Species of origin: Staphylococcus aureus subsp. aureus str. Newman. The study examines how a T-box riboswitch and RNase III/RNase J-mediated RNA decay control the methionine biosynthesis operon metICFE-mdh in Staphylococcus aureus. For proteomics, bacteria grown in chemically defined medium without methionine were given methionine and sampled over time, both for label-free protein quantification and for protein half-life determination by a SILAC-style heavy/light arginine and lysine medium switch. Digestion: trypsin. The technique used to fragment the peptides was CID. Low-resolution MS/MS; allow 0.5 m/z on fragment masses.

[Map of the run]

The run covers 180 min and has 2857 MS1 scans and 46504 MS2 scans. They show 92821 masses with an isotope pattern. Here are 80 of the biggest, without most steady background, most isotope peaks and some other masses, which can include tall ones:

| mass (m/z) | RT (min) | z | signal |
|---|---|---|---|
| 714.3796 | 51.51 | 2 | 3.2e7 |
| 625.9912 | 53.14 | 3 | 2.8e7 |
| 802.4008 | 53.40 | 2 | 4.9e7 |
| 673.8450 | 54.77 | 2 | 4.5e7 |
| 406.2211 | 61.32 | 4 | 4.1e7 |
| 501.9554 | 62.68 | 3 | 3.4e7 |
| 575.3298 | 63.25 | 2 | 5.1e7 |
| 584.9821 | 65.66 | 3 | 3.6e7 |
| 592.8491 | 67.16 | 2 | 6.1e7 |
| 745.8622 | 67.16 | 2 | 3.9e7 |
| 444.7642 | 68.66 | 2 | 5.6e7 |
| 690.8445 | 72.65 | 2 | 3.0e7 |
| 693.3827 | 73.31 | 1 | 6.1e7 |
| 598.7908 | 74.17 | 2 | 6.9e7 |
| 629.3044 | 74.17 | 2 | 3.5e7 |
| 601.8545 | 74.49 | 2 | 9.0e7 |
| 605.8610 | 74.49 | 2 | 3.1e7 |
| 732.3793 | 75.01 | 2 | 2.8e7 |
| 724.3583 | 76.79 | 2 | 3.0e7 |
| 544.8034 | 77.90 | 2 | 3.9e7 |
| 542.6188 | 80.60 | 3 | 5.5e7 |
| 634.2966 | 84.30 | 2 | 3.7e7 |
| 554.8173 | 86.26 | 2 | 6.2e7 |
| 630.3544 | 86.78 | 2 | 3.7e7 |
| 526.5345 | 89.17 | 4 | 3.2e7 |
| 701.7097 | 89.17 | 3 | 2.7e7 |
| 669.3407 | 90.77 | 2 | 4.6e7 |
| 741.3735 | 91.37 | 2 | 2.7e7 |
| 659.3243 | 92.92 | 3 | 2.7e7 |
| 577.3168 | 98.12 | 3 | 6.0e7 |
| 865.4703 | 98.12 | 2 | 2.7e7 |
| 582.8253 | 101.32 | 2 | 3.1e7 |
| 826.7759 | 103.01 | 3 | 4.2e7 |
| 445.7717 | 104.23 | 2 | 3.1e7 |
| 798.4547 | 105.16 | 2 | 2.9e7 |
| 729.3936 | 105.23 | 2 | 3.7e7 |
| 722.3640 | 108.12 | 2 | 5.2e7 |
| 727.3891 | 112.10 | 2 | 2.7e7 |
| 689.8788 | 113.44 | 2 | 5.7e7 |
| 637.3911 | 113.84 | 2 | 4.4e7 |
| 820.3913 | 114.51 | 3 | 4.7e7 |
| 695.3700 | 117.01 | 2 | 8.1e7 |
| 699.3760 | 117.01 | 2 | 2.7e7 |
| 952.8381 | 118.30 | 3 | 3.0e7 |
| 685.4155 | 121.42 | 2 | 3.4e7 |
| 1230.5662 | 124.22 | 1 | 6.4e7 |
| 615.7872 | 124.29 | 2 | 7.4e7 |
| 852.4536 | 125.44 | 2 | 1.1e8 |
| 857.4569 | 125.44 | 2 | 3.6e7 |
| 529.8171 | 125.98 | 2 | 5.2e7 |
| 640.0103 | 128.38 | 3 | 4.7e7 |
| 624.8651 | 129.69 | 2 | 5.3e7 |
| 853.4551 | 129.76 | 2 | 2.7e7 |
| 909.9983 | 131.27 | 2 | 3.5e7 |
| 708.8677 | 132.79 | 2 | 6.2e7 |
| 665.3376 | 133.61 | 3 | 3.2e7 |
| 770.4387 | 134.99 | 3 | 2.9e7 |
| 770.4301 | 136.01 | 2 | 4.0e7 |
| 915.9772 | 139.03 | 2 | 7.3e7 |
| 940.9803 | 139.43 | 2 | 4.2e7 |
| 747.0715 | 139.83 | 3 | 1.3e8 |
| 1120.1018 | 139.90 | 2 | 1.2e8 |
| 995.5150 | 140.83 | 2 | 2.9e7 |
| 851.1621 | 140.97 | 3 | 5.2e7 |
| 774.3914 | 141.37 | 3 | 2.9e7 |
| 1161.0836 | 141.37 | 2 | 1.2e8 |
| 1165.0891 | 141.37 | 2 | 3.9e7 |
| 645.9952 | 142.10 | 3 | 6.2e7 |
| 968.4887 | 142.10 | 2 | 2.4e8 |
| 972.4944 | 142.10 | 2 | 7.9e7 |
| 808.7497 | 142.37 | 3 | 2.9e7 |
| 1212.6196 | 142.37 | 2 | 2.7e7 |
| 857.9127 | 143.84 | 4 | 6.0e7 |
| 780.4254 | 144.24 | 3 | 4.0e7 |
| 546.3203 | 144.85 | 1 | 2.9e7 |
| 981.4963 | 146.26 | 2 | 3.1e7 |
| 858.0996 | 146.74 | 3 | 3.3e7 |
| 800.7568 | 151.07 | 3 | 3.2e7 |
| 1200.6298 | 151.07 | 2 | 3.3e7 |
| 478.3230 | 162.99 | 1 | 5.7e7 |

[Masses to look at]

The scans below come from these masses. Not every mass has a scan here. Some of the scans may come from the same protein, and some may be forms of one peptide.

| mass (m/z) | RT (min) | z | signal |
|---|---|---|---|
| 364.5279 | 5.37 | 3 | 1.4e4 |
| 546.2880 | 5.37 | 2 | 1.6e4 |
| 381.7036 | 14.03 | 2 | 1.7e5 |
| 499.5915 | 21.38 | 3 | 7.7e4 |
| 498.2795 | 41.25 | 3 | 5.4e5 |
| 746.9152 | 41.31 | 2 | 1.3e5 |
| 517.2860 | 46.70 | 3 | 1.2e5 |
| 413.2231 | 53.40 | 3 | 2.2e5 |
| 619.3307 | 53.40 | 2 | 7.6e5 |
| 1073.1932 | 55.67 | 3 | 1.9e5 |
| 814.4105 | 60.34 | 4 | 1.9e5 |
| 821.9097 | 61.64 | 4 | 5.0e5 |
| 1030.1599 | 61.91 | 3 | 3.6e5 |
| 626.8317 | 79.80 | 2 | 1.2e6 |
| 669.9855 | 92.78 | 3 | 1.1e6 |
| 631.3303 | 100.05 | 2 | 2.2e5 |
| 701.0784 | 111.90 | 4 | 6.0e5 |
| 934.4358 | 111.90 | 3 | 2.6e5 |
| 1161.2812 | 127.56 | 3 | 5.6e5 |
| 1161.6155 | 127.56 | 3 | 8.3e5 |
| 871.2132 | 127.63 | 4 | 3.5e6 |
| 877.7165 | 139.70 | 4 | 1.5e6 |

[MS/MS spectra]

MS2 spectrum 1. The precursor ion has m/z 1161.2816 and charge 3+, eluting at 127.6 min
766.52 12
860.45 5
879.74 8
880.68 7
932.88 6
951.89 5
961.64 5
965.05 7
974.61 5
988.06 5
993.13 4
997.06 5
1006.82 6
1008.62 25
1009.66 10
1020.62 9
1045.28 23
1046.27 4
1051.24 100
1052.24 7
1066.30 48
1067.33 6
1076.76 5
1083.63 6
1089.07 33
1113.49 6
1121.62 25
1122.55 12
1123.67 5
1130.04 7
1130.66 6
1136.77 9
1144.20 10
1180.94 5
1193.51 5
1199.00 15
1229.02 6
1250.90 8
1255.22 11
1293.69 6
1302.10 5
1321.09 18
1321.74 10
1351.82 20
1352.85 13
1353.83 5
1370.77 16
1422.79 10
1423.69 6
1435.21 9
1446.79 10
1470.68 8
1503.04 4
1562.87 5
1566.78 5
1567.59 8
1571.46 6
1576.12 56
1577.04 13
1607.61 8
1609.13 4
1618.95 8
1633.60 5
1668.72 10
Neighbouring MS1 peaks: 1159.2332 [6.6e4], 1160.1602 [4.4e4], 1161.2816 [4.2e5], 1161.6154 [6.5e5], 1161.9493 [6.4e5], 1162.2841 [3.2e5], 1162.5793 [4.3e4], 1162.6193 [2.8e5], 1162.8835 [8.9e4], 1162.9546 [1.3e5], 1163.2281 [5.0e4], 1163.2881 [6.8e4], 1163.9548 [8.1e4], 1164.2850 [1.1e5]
Fragment assignments: y_7 (766.52), y_9 (1008.62), y_10 (1121.62), y_11 (1250.90), y_12 (1351.82), y_13 (1422.79), y_23(2+) (1199.00), y_24(2+) (1255.22), y_25(2+) (1321.09), y_27(2+) (1435.21), y_30(2+) (1576.12), y_30(3+) (1051.24), y_31(3+) (1089.07), b_15 (1618.95), b_25(2+) (1302.10), b_32(2+) (1668.72), y_21(2+) or b_21(2+) (1066.30), y_9 iso1 (1009.66), y_10 iso1 (1122.55), y_12 iso1 (1352.85), y_13 iso1 (1423.69)
Interpretation: FALPNAEVMIHQPLGGAQGQATEIEIAANHILK
Chance of being right: 99%

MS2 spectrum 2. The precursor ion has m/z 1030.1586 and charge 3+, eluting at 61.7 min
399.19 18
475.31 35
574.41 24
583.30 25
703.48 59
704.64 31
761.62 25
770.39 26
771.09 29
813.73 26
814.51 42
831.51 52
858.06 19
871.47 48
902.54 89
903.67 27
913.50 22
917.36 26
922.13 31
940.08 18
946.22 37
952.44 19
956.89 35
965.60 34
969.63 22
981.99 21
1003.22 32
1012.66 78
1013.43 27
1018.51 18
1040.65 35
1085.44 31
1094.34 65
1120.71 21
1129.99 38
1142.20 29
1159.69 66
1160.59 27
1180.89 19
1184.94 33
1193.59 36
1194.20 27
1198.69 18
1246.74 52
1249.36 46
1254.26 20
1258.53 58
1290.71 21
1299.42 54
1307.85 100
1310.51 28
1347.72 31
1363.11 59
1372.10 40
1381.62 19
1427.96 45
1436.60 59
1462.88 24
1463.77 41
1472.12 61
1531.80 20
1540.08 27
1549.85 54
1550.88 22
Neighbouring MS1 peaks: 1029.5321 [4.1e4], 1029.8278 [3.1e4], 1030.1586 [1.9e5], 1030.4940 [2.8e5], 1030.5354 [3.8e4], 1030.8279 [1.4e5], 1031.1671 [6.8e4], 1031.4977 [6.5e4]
Fragment assignments: y_4 (475.31), y_5 (574.41), y_6 (703.48), y_7 (831.51), y_8 (902.54), y_10 (1159.69), y_11 (1246.74), y_12 (1347.72), y_14 (1549.85), y_17(2+) (946.22), y_24(2+) (1310.51), y_26(2+) (1381.62), b_4 (399.19), b_6 (583.30), b_9 (969.63), b_10 (1040.65), b_12 (1198.69), b_15(2+) (770.39), b_17(2+) (871.47), b_18(2+) (922.13), b_19(2+) (965.60), b_21(2+) (1094.34), b_22(2+) (1129.99), b_23(2+) (1193.59), b_24(2+) (1258.53), b_25(2+) (1307.85), b_26(2+) (1372.10), b_27(2+) (1436.60), b_28(2+) (1472.12), y_14-H2O (1531.80), b_15-H2O(2+) (761.62), b_22-H2O(2+) (1120.71), b_24-H2O(2+) (1249.36), y_13 or b_28-H2O(2+) (1462.88), y_6 iso1 (704.64), y_8 iso1 (903.67), y_10 iso1 (1160.59), y_14 iso1 (1550.88)
Interpretation: AQQAAIKEEASANNLSDTSQEAQEVQEAK
Chance of being right: 99%

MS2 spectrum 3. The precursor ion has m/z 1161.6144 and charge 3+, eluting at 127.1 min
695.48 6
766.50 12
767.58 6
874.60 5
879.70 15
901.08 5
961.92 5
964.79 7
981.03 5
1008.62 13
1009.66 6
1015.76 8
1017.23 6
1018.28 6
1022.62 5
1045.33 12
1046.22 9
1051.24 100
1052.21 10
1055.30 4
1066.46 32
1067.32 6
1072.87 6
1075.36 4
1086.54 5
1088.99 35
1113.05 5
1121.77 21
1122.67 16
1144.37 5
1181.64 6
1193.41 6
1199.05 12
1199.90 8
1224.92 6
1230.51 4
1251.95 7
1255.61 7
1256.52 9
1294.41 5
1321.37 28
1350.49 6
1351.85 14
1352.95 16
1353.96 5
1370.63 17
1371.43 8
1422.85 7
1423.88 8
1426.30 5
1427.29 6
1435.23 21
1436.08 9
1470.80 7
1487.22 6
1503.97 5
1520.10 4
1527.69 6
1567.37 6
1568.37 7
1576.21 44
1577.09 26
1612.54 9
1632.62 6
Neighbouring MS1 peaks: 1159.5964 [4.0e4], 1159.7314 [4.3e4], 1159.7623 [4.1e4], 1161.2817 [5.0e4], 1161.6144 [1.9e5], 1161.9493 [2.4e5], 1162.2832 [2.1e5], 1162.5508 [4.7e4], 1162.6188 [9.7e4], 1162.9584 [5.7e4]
Fragment assignments: y_6 (695.48), y_7 (766.50), y_8 (879.70), y_9 (1008.62), y_10 (1121.77), y_12 (1351.85), y_13 (1422.85), y_23(2+) (1199.05), y_25(2+) (1321.37), y_26(2+) (1370.63), y_27(2+) (1435.23), y_28(2+) (1470.80), y_30(2+) (1576.21), y_30(3+) (1051.24), y_31(3+) (1088.99), b_17(2+) (874.60), b_23(2+) (1181.64), b_31(2+) (1612.54), y_21(2+) or b_21(2+) (1066.46), y_7 iso1 (767.58), y_9 iso1 (1009.66), y_10 iso1 (1122.67), y_13 iso1 (1423.88)
Interpretation: FALPNAEVMIHQ(deam)PLGGAQGQATEIEIAANHILK
Chance of being right: 30%
Could also be: FALPNAEVMIHQPLGGAQGQ(deam)ATEIEIAANHILK 25%; FALPNAEVMIHQPLGGAQ(deam)GQATEIEIAANHILK 25%
The fragments leave the site open.

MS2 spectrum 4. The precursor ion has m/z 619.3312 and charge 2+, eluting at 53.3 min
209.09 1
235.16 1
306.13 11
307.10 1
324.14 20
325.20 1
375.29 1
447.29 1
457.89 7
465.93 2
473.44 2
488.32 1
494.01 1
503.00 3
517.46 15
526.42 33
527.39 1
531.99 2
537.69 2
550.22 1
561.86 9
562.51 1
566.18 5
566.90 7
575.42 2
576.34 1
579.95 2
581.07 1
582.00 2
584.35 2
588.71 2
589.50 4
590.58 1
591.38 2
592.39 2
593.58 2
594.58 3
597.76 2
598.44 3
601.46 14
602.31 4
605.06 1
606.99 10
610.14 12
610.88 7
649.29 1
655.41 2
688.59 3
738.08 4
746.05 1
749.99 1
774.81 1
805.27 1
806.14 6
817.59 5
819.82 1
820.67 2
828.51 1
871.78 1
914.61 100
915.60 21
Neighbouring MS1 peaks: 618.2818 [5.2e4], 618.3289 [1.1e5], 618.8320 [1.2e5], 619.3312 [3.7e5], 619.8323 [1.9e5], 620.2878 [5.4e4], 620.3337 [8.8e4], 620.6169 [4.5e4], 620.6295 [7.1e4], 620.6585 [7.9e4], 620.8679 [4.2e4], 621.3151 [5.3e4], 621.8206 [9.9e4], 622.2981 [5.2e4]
Fragment assignments: y_5 (589.50), y_6 (688.59), y_7 (817.59), y_8 (914.61), y_8(2+) (457.89), y_9(2+) (526.42), y_10(2+) (561.86), b_3 (324.14), y_9-H2O(2+) (517.46), b_3-H2O (306.13), p-H2O(2+) (610.14), y_5 iso1 (590.58), y_8 iso1 (915.60)
Interpretation: DAHPEVTLTVR
Chance of being right: 99%

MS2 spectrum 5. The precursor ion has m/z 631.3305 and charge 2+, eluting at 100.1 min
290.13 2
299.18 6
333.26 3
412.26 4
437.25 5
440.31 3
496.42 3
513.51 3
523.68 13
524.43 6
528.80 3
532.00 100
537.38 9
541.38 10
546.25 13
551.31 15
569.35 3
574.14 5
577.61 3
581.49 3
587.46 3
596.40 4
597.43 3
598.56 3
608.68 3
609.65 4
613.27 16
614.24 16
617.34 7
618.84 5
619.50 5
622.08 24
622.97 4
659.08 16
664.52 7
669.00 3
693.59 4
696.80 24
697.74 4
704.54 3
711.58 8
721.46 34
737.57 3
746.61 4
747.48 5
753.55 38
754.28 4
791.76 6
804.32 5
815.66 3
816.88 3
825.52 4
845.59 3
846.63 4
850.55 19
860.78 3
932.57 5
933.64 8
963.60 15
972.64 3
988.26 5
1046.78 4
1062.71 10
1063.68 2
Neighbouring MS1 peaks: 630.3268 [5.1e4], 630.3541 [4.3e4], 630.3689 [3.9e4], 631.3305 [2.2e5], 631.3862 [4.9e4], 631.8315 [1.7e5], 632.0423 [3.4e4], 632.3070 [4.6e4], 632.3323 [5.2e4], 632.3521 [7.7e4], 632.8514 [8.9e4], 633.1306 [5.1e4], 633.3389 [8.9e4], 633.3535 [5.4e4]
Fragment assignments: y_3 (437.25), y_4 (551.31), y_5 (664.52), y_6 (721.46), y_7 (850.55), y_8 (963.60), y_9(2+) (546.25), b_3 (299.18), b_4 (412.26), b_5 (541.38), b_6 (598.56), b_7 (711.58), b_8 (825.52), b_9 (972.64), y_9-H2O(2+) (537.38), b_7-H2O (693.59)
Interpretation: GLQLEGLNFDR
Chance of being right: 99%

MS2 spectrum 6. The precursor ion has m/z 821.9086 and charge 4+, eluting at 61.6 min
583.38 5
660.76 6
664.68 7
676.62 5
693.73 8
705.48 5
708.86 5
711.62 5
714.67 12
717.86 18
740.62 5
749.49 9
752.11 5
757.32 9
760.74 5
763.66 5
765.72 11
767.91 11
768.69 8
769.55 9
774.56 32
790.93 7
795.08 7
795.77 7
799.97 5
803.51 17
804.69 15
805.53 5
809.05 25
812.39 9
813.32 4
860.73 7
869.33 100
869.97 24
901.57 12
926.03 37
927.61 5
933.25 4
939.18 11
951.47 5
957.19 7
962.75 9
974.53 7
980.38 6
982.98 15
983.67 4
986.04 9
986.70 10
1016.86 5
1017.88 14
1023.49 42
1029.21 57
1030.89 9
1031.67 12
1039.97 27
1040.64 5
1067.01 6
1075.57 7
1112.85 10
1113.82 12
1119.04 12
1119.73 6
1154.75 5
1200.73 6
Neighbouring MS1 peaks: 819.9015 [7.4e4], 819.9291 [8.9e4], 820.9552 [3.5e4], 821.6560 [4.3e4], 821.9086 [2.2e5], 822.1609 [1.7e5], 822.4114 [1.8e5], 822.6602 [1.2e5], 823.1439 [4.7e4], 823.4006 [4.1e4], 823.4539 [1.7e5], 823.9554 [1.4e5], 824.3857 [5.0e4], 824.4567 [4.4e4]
Fragment assignments: y_15(2+) (869.33), y_17(2+) (982.98), y_18(2+) (1039.97), y_19(2+) (1075.57), y_20(2+) (1119.04), y_21(2+) (1154.75), y_24(3+) (901.57), y_27(3+) (986.70), y_28(3+) (1029.21), b_6 (583.38), b_15(2+) (774.56), b_16-H2O(2+) (809.05), b_14(2+) or y_12(2+) (717.86), y_16(2+) or b_18(2+) (926.03)
Interpretation: AQQAAIK(+8)EEASANNLSDTSQEAQEIQEAK(+8)R(+10)
Chance of being right: 99%

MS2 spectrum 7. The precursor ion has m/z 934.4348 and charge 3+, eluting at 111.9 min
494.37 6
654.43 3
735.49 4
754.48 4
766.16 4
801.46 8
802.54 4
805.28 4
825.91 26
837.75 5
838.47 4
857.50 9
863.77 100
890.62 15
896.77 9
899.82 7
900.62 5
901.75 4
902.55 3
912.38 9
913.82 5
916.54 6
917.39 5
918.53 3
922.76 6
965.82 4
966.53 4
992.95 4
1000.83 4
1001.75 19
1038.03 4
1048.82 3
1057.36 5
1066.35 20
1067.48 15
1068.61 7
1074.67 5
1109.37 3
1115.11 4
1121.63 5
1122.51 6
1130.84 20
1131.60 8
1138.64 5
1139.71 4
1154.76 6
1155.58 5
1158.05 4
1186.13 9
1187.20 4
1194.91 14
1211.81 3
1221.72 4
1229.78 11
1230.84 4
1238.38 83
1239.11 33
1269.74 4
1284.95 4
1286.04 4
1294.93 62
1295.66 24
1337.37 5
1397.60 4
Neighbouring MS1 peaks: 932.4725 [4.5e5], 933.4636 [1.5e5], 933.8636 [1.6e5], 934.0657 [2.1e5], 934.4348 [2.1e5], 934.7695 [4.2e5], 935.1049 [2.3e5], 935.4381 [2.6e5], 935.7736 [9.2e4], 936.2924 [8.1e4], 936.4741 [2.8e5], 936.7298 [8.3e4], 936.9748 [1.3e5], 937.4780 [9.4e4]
Fragment assignments: y_4 (494.37), y_6 (801.46), y_9 (1138.64), y_10 (1269.74), y_11 (1397.60), y_16(2+) (1001.75), y_17(2+) (1066.35), y_18(2+) (1130.84), y_19(2+) (1194.91), y_20(2+) (1238.38), y_20(3+) (825.91), y_21(2+) (1294.93), y_21(3+) (863.77), y_22(3+) (896.77), b_18(2+) (1074.67), b_19(2+) (1154.76), y_7-H2O (912.38), y_22-H2O(3+) (890.62), y_6 iso1 (802.54), y_9 iso1 (1139.71)
Interpretation: NVISQEEAEKYLQMAHEFC(cam)PYSK
Chance of being right: 99%

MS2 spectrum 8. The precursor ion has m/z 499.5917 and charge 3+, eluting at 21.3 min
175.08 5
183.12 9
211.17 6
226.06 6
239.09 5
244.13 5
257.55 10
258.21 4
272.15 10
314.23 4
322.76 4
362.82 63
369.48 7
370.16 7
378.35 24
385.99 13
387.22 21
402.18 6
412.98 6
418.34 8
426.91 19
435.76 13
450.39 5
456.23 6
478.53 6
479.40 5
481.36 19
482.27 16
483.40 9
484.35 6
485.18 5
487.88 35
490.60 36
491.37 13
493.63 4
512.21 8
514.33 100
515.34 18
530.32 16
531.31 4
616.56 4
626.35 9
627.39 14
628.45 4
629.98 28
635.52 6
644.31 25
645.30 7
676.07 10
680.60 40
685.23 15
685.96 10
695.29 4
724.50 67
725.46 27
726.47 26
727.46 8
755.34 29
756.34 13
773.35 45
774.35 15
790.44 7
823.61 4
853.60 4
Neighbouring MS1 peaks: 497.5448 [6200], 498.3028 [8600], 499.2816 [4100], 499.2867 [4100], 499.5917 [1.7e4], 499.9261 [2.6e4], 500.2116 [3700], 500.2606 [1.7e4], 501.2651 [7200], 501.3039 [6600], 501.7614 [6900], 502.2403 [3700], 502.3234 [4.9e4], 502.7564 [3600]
Fragment assignments: y_4 (514.33), y_5 (627.39), y_6 (724.50), y_6(2+) (362.82), y_7 (853.60), y_10(2+) (629.98), y_11(2+) (680.60), b_2 (239.09), b_3 (402.18), b_4 (530.32), b_5 (644.31), b_5(2+) (322.76), b_6 (773.35), b_6(2+) (387.22), b_7(2+) (435.76), b_11(2+) (676.07), y_7-H2O(2+) (418.34), b_4-H2O (512.21), b_5-H2O (626.35), b_6-H2O (755.34), b_6-H2O(2+) (378.35), a_2 (211.17), y_4 iso1 (515.34), b_4 iso1 (531.31), y_5 iso1 (628.45), b_5 iso1 (645.30), y_6 iso1 (725.46), b_6-H2O iso1 (756.34), b_6 iso1 (774.35)
Interpretation: HTYQNEPLPNRK
Chance of being right: 99%

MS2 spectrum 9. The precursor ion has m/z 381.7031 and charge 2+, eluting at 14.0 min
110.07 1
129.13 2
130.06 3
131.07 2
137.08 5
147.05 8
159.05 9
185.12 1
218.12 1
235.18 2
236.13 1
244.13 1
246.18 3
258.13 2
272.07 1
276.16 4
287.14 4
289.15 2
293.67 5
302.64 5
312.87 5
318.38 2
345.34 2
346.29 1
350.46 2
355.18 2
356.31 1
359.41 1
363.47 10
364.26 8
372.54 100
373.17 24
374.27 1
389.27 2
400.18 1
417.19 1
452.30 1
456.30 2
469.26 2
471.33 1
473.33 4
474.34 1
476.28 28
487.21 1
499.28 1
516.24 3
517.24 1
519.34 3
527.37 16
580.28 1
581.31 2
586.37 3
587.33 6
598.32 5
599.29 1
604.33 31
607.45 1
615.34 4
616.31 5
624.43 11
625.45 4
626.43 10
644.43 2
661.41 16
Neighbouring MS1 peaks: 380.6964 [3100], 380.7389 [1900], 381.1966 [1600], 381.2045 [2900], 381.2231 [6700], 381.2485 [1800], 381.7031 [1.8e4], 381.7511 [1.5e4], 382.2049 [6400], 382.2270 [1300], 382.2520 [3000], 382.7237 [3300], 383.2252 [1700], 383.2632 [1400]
Fragment assignments: y_1 (147.05), y_2 (276.16), y_3 (389.27), y_4 (476.28), y_5 (604.33), y_5(2+) (302.64), y_6 (661.41), b_2 (159.05), b_3 (287.14), b_6 (616.31), y_1-H2O (129.13), y_1-NH3 (130.06), y_2-H2O (258.13), y_5-H2O (586.37), y_5-NH3 (587.33), b_5-H2O (469.26), b_6-H2O (598.32), p-H2O(2+) (372.54)
Interpretation: TGQSIEK
Chance of being right: 99%

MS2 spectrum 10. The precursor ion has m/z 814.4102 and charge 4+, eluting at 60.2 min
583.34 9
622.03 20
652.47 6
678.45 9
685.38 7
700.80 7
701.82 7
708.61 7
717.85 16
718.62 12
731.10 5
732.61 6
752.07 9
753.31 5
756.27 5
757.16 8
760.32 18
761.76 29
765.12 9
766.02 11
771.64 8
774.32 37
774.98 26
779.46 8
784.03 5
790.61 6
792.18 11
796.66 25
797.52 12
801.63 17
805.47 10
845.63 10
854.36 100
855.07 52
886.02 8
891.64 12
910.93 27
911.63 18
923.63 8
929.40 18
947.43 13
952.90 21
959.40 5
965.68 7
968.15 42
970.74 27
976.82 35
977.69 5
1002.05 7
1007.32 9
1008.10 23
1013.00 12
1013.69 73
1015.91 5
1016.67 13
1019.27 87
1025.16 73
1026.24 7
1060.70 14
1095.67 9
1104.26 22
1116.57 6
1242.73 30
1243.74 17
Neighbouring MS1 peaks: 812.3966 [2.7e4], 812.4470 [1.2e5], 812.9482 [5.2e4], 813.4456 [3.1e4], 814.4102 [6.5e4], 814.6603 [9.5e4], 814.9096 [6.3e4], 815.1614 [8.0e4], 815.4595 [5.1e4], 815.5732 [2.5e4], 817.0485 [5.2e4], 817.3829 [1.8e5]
Fragment assignments: y_6 (732.61), y_15(2+) (854.36), y_16(2+) (910.93), y_17(2+) (968.15), y_18(2+) (1025.16), y_20(2+) (1104.26), y_21(3+) (760.32), y_24(3+) (891.64), y_25(3+) (929.40), y_27(3+) (976.82), y_28(3+) (1019.27), b_6 (583.34), b_14(2+) (717.85), b_15(2+) (774.32), y_9 or y_19(2+) (1060.70)
Interpretation: AQQAAIK(+8)EEASANNLSDTSQEAQEIQEAK(+8)K(+8)
Chance of being right: 99%

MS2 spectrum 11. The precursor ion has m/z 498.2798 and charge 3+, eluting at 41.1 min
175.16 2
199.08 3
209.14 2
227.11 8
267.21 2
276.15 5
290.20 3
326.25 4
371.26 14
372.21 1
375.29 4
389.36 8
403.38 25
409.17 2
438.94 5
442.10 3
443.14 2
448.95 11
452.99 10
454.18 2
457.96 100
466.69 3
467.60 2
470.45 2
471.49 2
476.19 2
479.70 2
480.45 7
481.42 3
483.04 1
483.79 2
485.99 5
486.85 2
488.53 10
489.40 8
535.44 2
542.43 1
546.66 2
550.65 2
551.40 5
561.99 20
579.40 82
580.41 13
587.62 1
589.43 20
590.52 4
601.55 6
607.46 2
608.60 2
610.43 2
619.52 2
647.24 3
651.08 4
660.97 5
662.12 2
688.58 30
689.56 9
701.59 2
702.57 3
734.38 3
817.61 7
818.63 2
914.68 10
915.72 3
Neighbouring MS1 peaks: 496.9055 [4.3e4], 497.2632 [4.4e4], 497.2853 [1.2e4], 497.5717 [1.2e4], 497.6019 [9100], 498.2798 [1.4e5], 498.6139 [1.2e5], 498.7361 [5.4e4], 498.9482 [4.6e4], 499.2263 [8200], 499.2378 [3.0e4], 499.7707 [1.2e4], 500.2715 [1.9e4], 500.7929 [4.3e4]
Against scan 4, the neutral mass is about 255.17 Da heavier. Shared peaks include scan 4's y_5, y_6, y_7, y_8, y_8(2+) and y_10(2+). Moved by the same mass: scan 4's b_3 to 579.40 (b_5 here).
Fragment assignments: y_4 (488.53), y_5 (589.43), y_6 (688.58), y_7 (817.61), y_8 (914.68), y_8(2+) (457.96), y_10(2+) (561.99), y_11(2+) (619.52), b_3 (371.26), b_5 (579.40), b_7(2+) (403.38), b_8(2+) (452.99), y_8-H2O(2+) (448.95), b_3 iso1 (372.21), b_5 iso1 (580.41), y_5 iso1 (590.52), y_6 iso1 (689.56), y_7 iso1 (818.63), y_8 iso1 (915.72)
Interpretation: VRDAHPEVTLTVR
Chance of being right: 99%

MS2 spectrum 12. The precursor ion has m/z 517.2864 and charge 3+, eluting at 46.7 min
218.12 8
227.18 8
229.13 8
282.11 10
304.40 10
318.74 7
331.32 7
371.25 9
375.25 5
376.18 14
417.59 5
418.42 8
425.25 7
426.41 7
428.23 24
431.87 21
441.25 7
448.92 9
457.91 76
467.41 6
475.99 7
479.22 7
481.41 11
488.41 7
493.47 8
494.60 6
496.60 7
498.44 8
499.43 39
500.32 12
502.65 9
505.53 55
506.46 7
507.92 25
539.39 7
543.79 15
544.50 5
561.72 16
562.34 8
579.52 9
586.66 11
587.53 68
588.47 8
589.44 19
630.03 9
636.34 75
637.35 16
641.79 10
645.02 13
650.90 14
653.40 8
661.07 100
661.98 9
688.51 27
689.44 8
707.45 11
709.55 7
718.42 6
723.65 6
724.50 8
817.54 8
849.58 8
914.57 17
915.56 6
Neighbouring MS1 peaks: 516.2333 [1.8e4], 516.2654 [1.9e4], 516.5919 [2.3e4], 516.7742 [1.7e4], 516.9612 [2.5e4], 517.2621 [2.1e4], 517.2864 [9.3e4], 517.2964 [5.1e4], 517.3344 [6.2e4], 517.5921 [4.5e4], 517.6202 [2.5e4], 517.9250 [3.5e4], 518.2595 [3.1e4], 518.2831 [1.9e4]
Compared with scan 11, this peptide measures about 57.02 Da heavier. Recurring here: scan 11's y_4, y_5, y_7, y_8, y_8(2+) and y_10(2+). Moved by the same mass, divided by the ion's charge: that scan's b_3 to 428.23, b_5 to 636.34, b_7(2+) to 431.87, b_8(2+) to 481.41.
Fragment assignments: y_3 (375.25), y_4 (488.41), y_5 (589.44), y_7 (817.54), y_8 (914.57), y_8(2+) (457.91), y_10(2+) (561.72), b_3 (428.23), b_4 (499.43), b_5 (636.34), b_5(2+) (318.74), b_7(2+) (431.87), b_8(2+) (481.41), y_8-H2O(2+) (448.92), b_10-H2O(2+) (579.52), b_11-H2O(2+) (630.03), y_6 or b_12(2+) (688.51), b_4 iso1 (500.32), b_5 iso1 (637.35), y_8 iso1 (915.56)
Interpretation: (cam)-VRDAHPEVTLTVR
Chance of being right: 65%

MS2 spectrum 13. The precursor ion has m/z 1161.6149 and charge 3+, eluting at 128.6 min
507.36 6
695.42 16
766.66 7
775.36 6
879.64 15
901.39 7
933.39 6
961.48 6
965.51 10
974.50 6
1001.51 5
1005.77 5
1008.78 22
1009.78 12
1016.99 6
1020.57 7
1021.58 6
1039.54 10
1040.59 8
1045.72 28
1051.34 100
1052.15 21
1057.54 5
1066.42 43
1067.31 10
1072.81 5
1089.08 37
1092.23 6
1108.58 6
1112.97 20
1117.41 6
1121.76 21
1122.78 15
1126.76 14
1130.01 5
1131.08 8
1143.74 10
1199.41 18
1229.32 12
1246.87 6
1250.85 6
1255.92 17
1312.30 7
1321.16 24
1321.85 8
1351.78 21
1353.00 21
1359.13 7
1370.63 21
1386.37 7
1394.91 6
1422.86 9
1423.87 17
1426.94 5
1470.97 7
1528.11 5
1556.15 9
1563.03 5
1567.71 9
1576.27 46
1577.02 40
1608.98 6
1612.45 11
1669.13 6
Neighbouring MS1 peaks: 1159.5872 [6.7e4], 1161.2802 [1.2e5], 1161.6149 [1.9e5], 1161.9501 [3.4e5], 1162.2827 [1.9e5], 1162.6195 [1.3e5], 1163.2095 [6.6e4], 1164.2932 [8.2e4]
Against scan 1, this peptide measures about 1.00 Da heavier. Recurring here: that scan's y_10, y_11, y_13, y_23(2+), y_25(2+), y_30(2+), y_30(3+) and y_31(3+).
Fragment assignments: y_6 (695.42), y_7 (766.66), y_8 (879.64), y_9 (1008.78), y_10 (1121.76), y_11 (1250.85), y_13 (1422.86), y_15 (1608.98), y_19(2+) (961.48), y_22(2+) (1131.08), y_23(2+) (1199.41), y_24(2+) (1255.92), y_25(2+) (1321.16), y_26(2+) (1370.63), y_28(2+) (1470.97), y_29(2+) (1528.11), y_30(2+) (1576.27), y_30(3+) (1051.34), y_31(3+) (1089.08), b_22(2+) (1117.41), b_27(2+) (1394.91), b_30(2+) (1556.15), b_31(2+) (1612.45), b_32(2+) (1669.13), y_24-H2O(2+) (1246.87), y_25-H2O(2+) (1312.30), b_24-H2O(2+) (1229.32), b_21(2+) or y_21(2+) (1066.42), y_32(3+) or b_32(3+) (1112.97), b_12 or y_12 (1351.78), y_9 iso1 (1009.78), y_10 iso1 (1122.78)
Interpretation: FALPNAEVMIHQPLGGAQGQ(deam)ATEIEIAANHILK
Chance of being right: 60%
Could also be: FALPNAEVMIHQPLGGAQ(deam)GQATEIEIAANHILK 10%; FALPNAEVMIHQ(deam)PLGGAQGQATEIEIAANHILK 5%
The fragments leave the site open.

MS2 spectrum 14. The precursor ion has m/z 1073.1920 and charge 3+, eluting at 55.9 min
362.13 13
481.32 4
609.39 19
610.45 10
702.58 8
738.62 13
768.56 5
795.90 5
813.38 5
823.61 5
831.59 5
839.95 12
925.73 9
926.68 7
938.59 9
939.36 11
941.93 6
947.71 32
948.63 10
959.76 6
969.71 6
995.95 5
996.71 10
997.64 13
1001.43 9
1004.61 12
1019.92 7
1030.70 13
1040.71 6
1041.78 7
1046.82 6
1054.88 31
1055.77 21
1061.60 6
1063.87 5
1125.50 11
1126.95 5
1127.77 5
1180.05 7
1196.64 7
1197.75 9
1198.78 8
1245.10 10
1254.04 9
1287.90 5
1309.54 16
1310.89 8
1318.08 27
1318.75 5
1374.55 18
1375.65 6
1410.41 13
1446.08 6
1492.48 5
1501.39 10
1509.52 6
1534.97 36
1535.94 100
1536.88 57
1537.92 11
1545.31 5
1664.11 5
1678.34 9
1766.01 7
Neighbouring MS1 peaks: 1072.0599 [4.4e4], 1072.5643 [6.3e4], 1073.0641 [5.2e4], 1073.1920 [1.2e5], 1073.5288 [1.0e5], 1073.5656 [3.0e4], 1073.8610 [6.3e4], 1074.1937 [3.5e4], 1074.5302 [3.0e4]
Fragment assignments: y_6 (702.58), y_8 (959.76), y_9 (1030.70), y_15(2+) (839.95), y_21(2+) (1125.50), y_23(2+) (1254.04), y_24(2+) (1318.08), y_25(2+) (1374.55), y_26(2+) (1410.41), y_27(2+) (1446.08), b_9 (969.71), b_10 (1040.71), b_29(2+) (1535.94), y_7-H2O (813.38), y_23-H2O(2+) (1245.10), y_18-H2O(2+) or y_28-NH3(3+) (1001.43), y_24-H2O(2+) or y_24-NH3(2+) (1309.54)
Interpretation: AQQAAIKEEASANNLSDTSQ(deam)EAQEVQEAKK
Chance of being right: 45%
Could also be: AQQAAIKEEASANN(deam)LSDTSQEAQEVQEAKK 15%; AQQAAIKEEASAN(deam)NLSDTSQEAQEVQEAKK 15%; AQQAAIKEEASANNLSDTSQEAQEVQEAKK at M+1 5%

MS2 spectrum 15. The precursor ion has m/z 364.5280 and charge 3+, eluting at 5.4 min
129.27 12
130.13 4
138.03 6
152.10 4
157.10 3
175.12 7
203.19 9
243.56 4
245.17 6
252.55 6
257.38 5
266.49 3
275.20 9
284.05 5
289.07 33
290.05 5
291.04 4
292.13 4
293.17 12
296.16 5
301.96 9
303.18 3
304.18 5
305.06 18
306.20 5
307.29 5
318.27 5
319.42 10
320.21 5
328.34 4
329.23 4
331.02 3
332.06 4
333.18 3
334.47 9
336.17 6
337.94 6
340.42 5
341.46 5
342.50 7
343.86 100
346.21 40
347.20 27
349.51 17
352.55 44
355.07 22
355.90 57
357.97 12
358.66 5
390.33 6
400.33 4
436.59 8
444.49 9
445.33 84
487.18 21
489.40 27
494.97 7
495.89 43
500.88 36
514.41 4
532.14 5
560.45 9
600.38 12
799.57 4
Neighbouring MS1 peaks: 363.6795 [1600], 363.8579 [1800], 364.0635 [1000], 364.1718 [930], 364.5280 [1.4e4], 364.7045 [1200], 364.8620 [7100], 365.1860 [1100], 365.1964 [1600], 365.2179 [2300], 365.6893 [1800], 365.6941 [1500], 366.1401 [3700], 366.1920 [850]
Fragment assignments: y_2 (275.20), y_3 (390.33), y_4 (489.40), y_5 (560.45), y_8(2+) (445.33), y_9(2+) (495.89), b_2 (203.19), y_1-H2O (129.27), b_6-H2O(2+) (293.17), a_2 (175.12), a_3 (289.07)
Interpretation: TTNNTAVDKK
Chance of being right: 99%

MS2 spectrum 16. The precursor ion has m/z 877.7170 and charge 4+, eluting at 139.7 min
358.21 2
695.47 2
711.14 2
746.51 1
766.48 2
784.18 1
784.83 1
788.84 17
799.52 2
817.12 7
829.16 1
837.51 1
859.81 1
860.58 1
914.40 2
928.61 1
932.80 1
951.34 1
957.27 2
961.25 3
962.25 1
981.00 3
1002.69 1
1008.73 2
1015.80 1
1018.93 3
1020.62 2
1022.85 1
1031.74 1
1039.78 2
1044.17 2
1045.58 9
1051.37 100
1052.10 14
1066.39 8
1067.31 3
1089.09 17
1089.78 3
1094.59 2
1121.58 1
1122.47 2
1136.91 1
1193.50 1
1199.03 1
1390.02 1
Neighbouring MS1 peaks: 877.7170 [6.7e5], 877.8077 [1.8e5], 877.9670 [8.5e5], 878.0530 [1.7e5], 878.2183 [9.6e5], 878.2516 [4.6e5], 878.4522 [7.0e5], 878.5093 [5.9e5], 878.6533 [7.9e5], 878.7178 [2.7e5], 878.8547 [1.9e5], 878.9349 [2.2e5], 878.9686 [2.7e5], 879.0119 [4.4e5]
Fragment assignments: y_6 (695.47), y_19(2+) (961.25), y_21(2+) (1066.39), y_29(3+) (1018.93), y_30(3+) (1051.37)
Interpretation: (+26)-FALPNAEVMIHQPLGGAQGQATEIEIAANHILK
Chance of being right: 35%

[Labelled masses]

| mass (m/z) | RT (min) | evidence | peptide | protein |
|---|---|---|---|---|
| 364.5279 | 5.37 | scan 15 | TTNNTAVDKK | Uncharacterized protein (A0A0H3KH29) |
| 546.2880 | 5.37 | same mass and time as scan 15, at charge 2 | TTNNTAVDKK | Uncharacterized protein (A0A0H3KH29) |
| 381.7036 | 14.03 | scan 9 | TGQSIEK | clpP |
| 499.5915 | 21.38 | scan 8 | HTYQNEPLPNRK | Uncharacterized protein (A0A0H3KH29) |
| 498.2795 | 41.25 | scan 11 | VRDAHPEVTLTVR | SAV0828 |
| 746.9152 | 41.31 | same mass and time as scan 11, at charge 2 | VRDAHPEVTLTVR | SAV0828 |
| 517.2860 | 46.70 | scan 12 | (cam)-VRDAHPEVTLTVR (uncertain) | SAV0828, if the peptide is right |
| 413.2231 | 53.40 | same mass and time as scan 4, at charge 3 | DAHPEVTLTVR | SAV0828 |
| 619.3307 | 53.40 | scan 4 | DAHPEVTLTVR | SAV0828 |
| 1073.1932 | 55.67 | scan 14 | AQQAAIKEEASANNLSDTSQ(deam)EAQEVQEAKK (only a guess) | Uncharacterized protein (A0A0H3KH29), if the peptide is right |
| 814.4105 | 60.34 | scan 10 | AQQAAIK(+8)EEASANNLSDTSQEAQEIQEAK(+8)K(+8) | Uncharacterized protein (A0A0H3KH29) |
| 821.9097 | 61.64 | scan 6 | AQQAAIK(+8)EEASANNLSDTSQEAQEIQEAK(+8)R(+10) | Uncharacterized protein (A0A0H3KH29) |
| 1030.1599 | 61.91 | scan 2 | AQQAAIKEEASANNLSDTSQEAQEVQEAK | Uncharacterized protein (A0A0H3KH29) |
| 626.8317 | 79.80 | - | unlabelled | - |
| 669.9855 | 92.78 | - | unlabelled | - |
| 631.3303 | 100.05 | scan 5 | GLQLEGLNFDR | drp35 |
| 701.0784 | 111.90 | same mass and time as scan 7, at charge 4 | NVISQEEAEKYLQMAHEFC(cam)PYSK | SAV0828 |
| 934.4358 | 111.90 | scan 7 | NVISQEEAEKYLQMAHEFC(cam)PYSK | SAV0828 |
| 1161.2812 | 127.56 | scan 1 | FALPNAEVMIHQPLGGAQGQATEIEIAANHILK | clpP |
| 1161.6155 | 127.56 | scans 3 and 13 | FALPNAEVMIHQPLGGAQGQ(deam)ATEIEIAANHILK (uncertain) | clpP, if the peptide is right |
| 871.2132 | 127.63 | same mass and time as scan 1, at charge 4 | FALPNAEVMIHQPLGGAQGQATEIEIAANHILK | clpP |
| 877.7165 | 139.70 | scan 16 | (+26)-FALPNAEVMIHQPLGGAQGQATEIEIAANHILK (only a guess) | clpP, if the peptide is right |

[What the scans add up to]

- Scans 1, 3 and 9: 2 peptides of ATP-dependent Clp protease proteolytic subunit (clpP, A6QF76). These scans cover residues 113-145 and 158-164 of its 195 residues. Scans 13 and 16 may belong here too.
- Scans 2, 6, 8, 10 and 15: 5 peptides of Uncharacterized protein (NWMN_1631, A0A0H3KH29). These scans cover residues 15-26, 102-131, 155-184, 208-236 and 404-413 of its 505 residues. Scan 14 may belong here too.
- Scans 4, 7 and 11: 3 peptides of Organic hydroperoxide resistance protein-like (SAV0828, Q99VH8). These scans cover residues 68-80 and 102-124 of its 140 residues. Scan 12 may belong here too.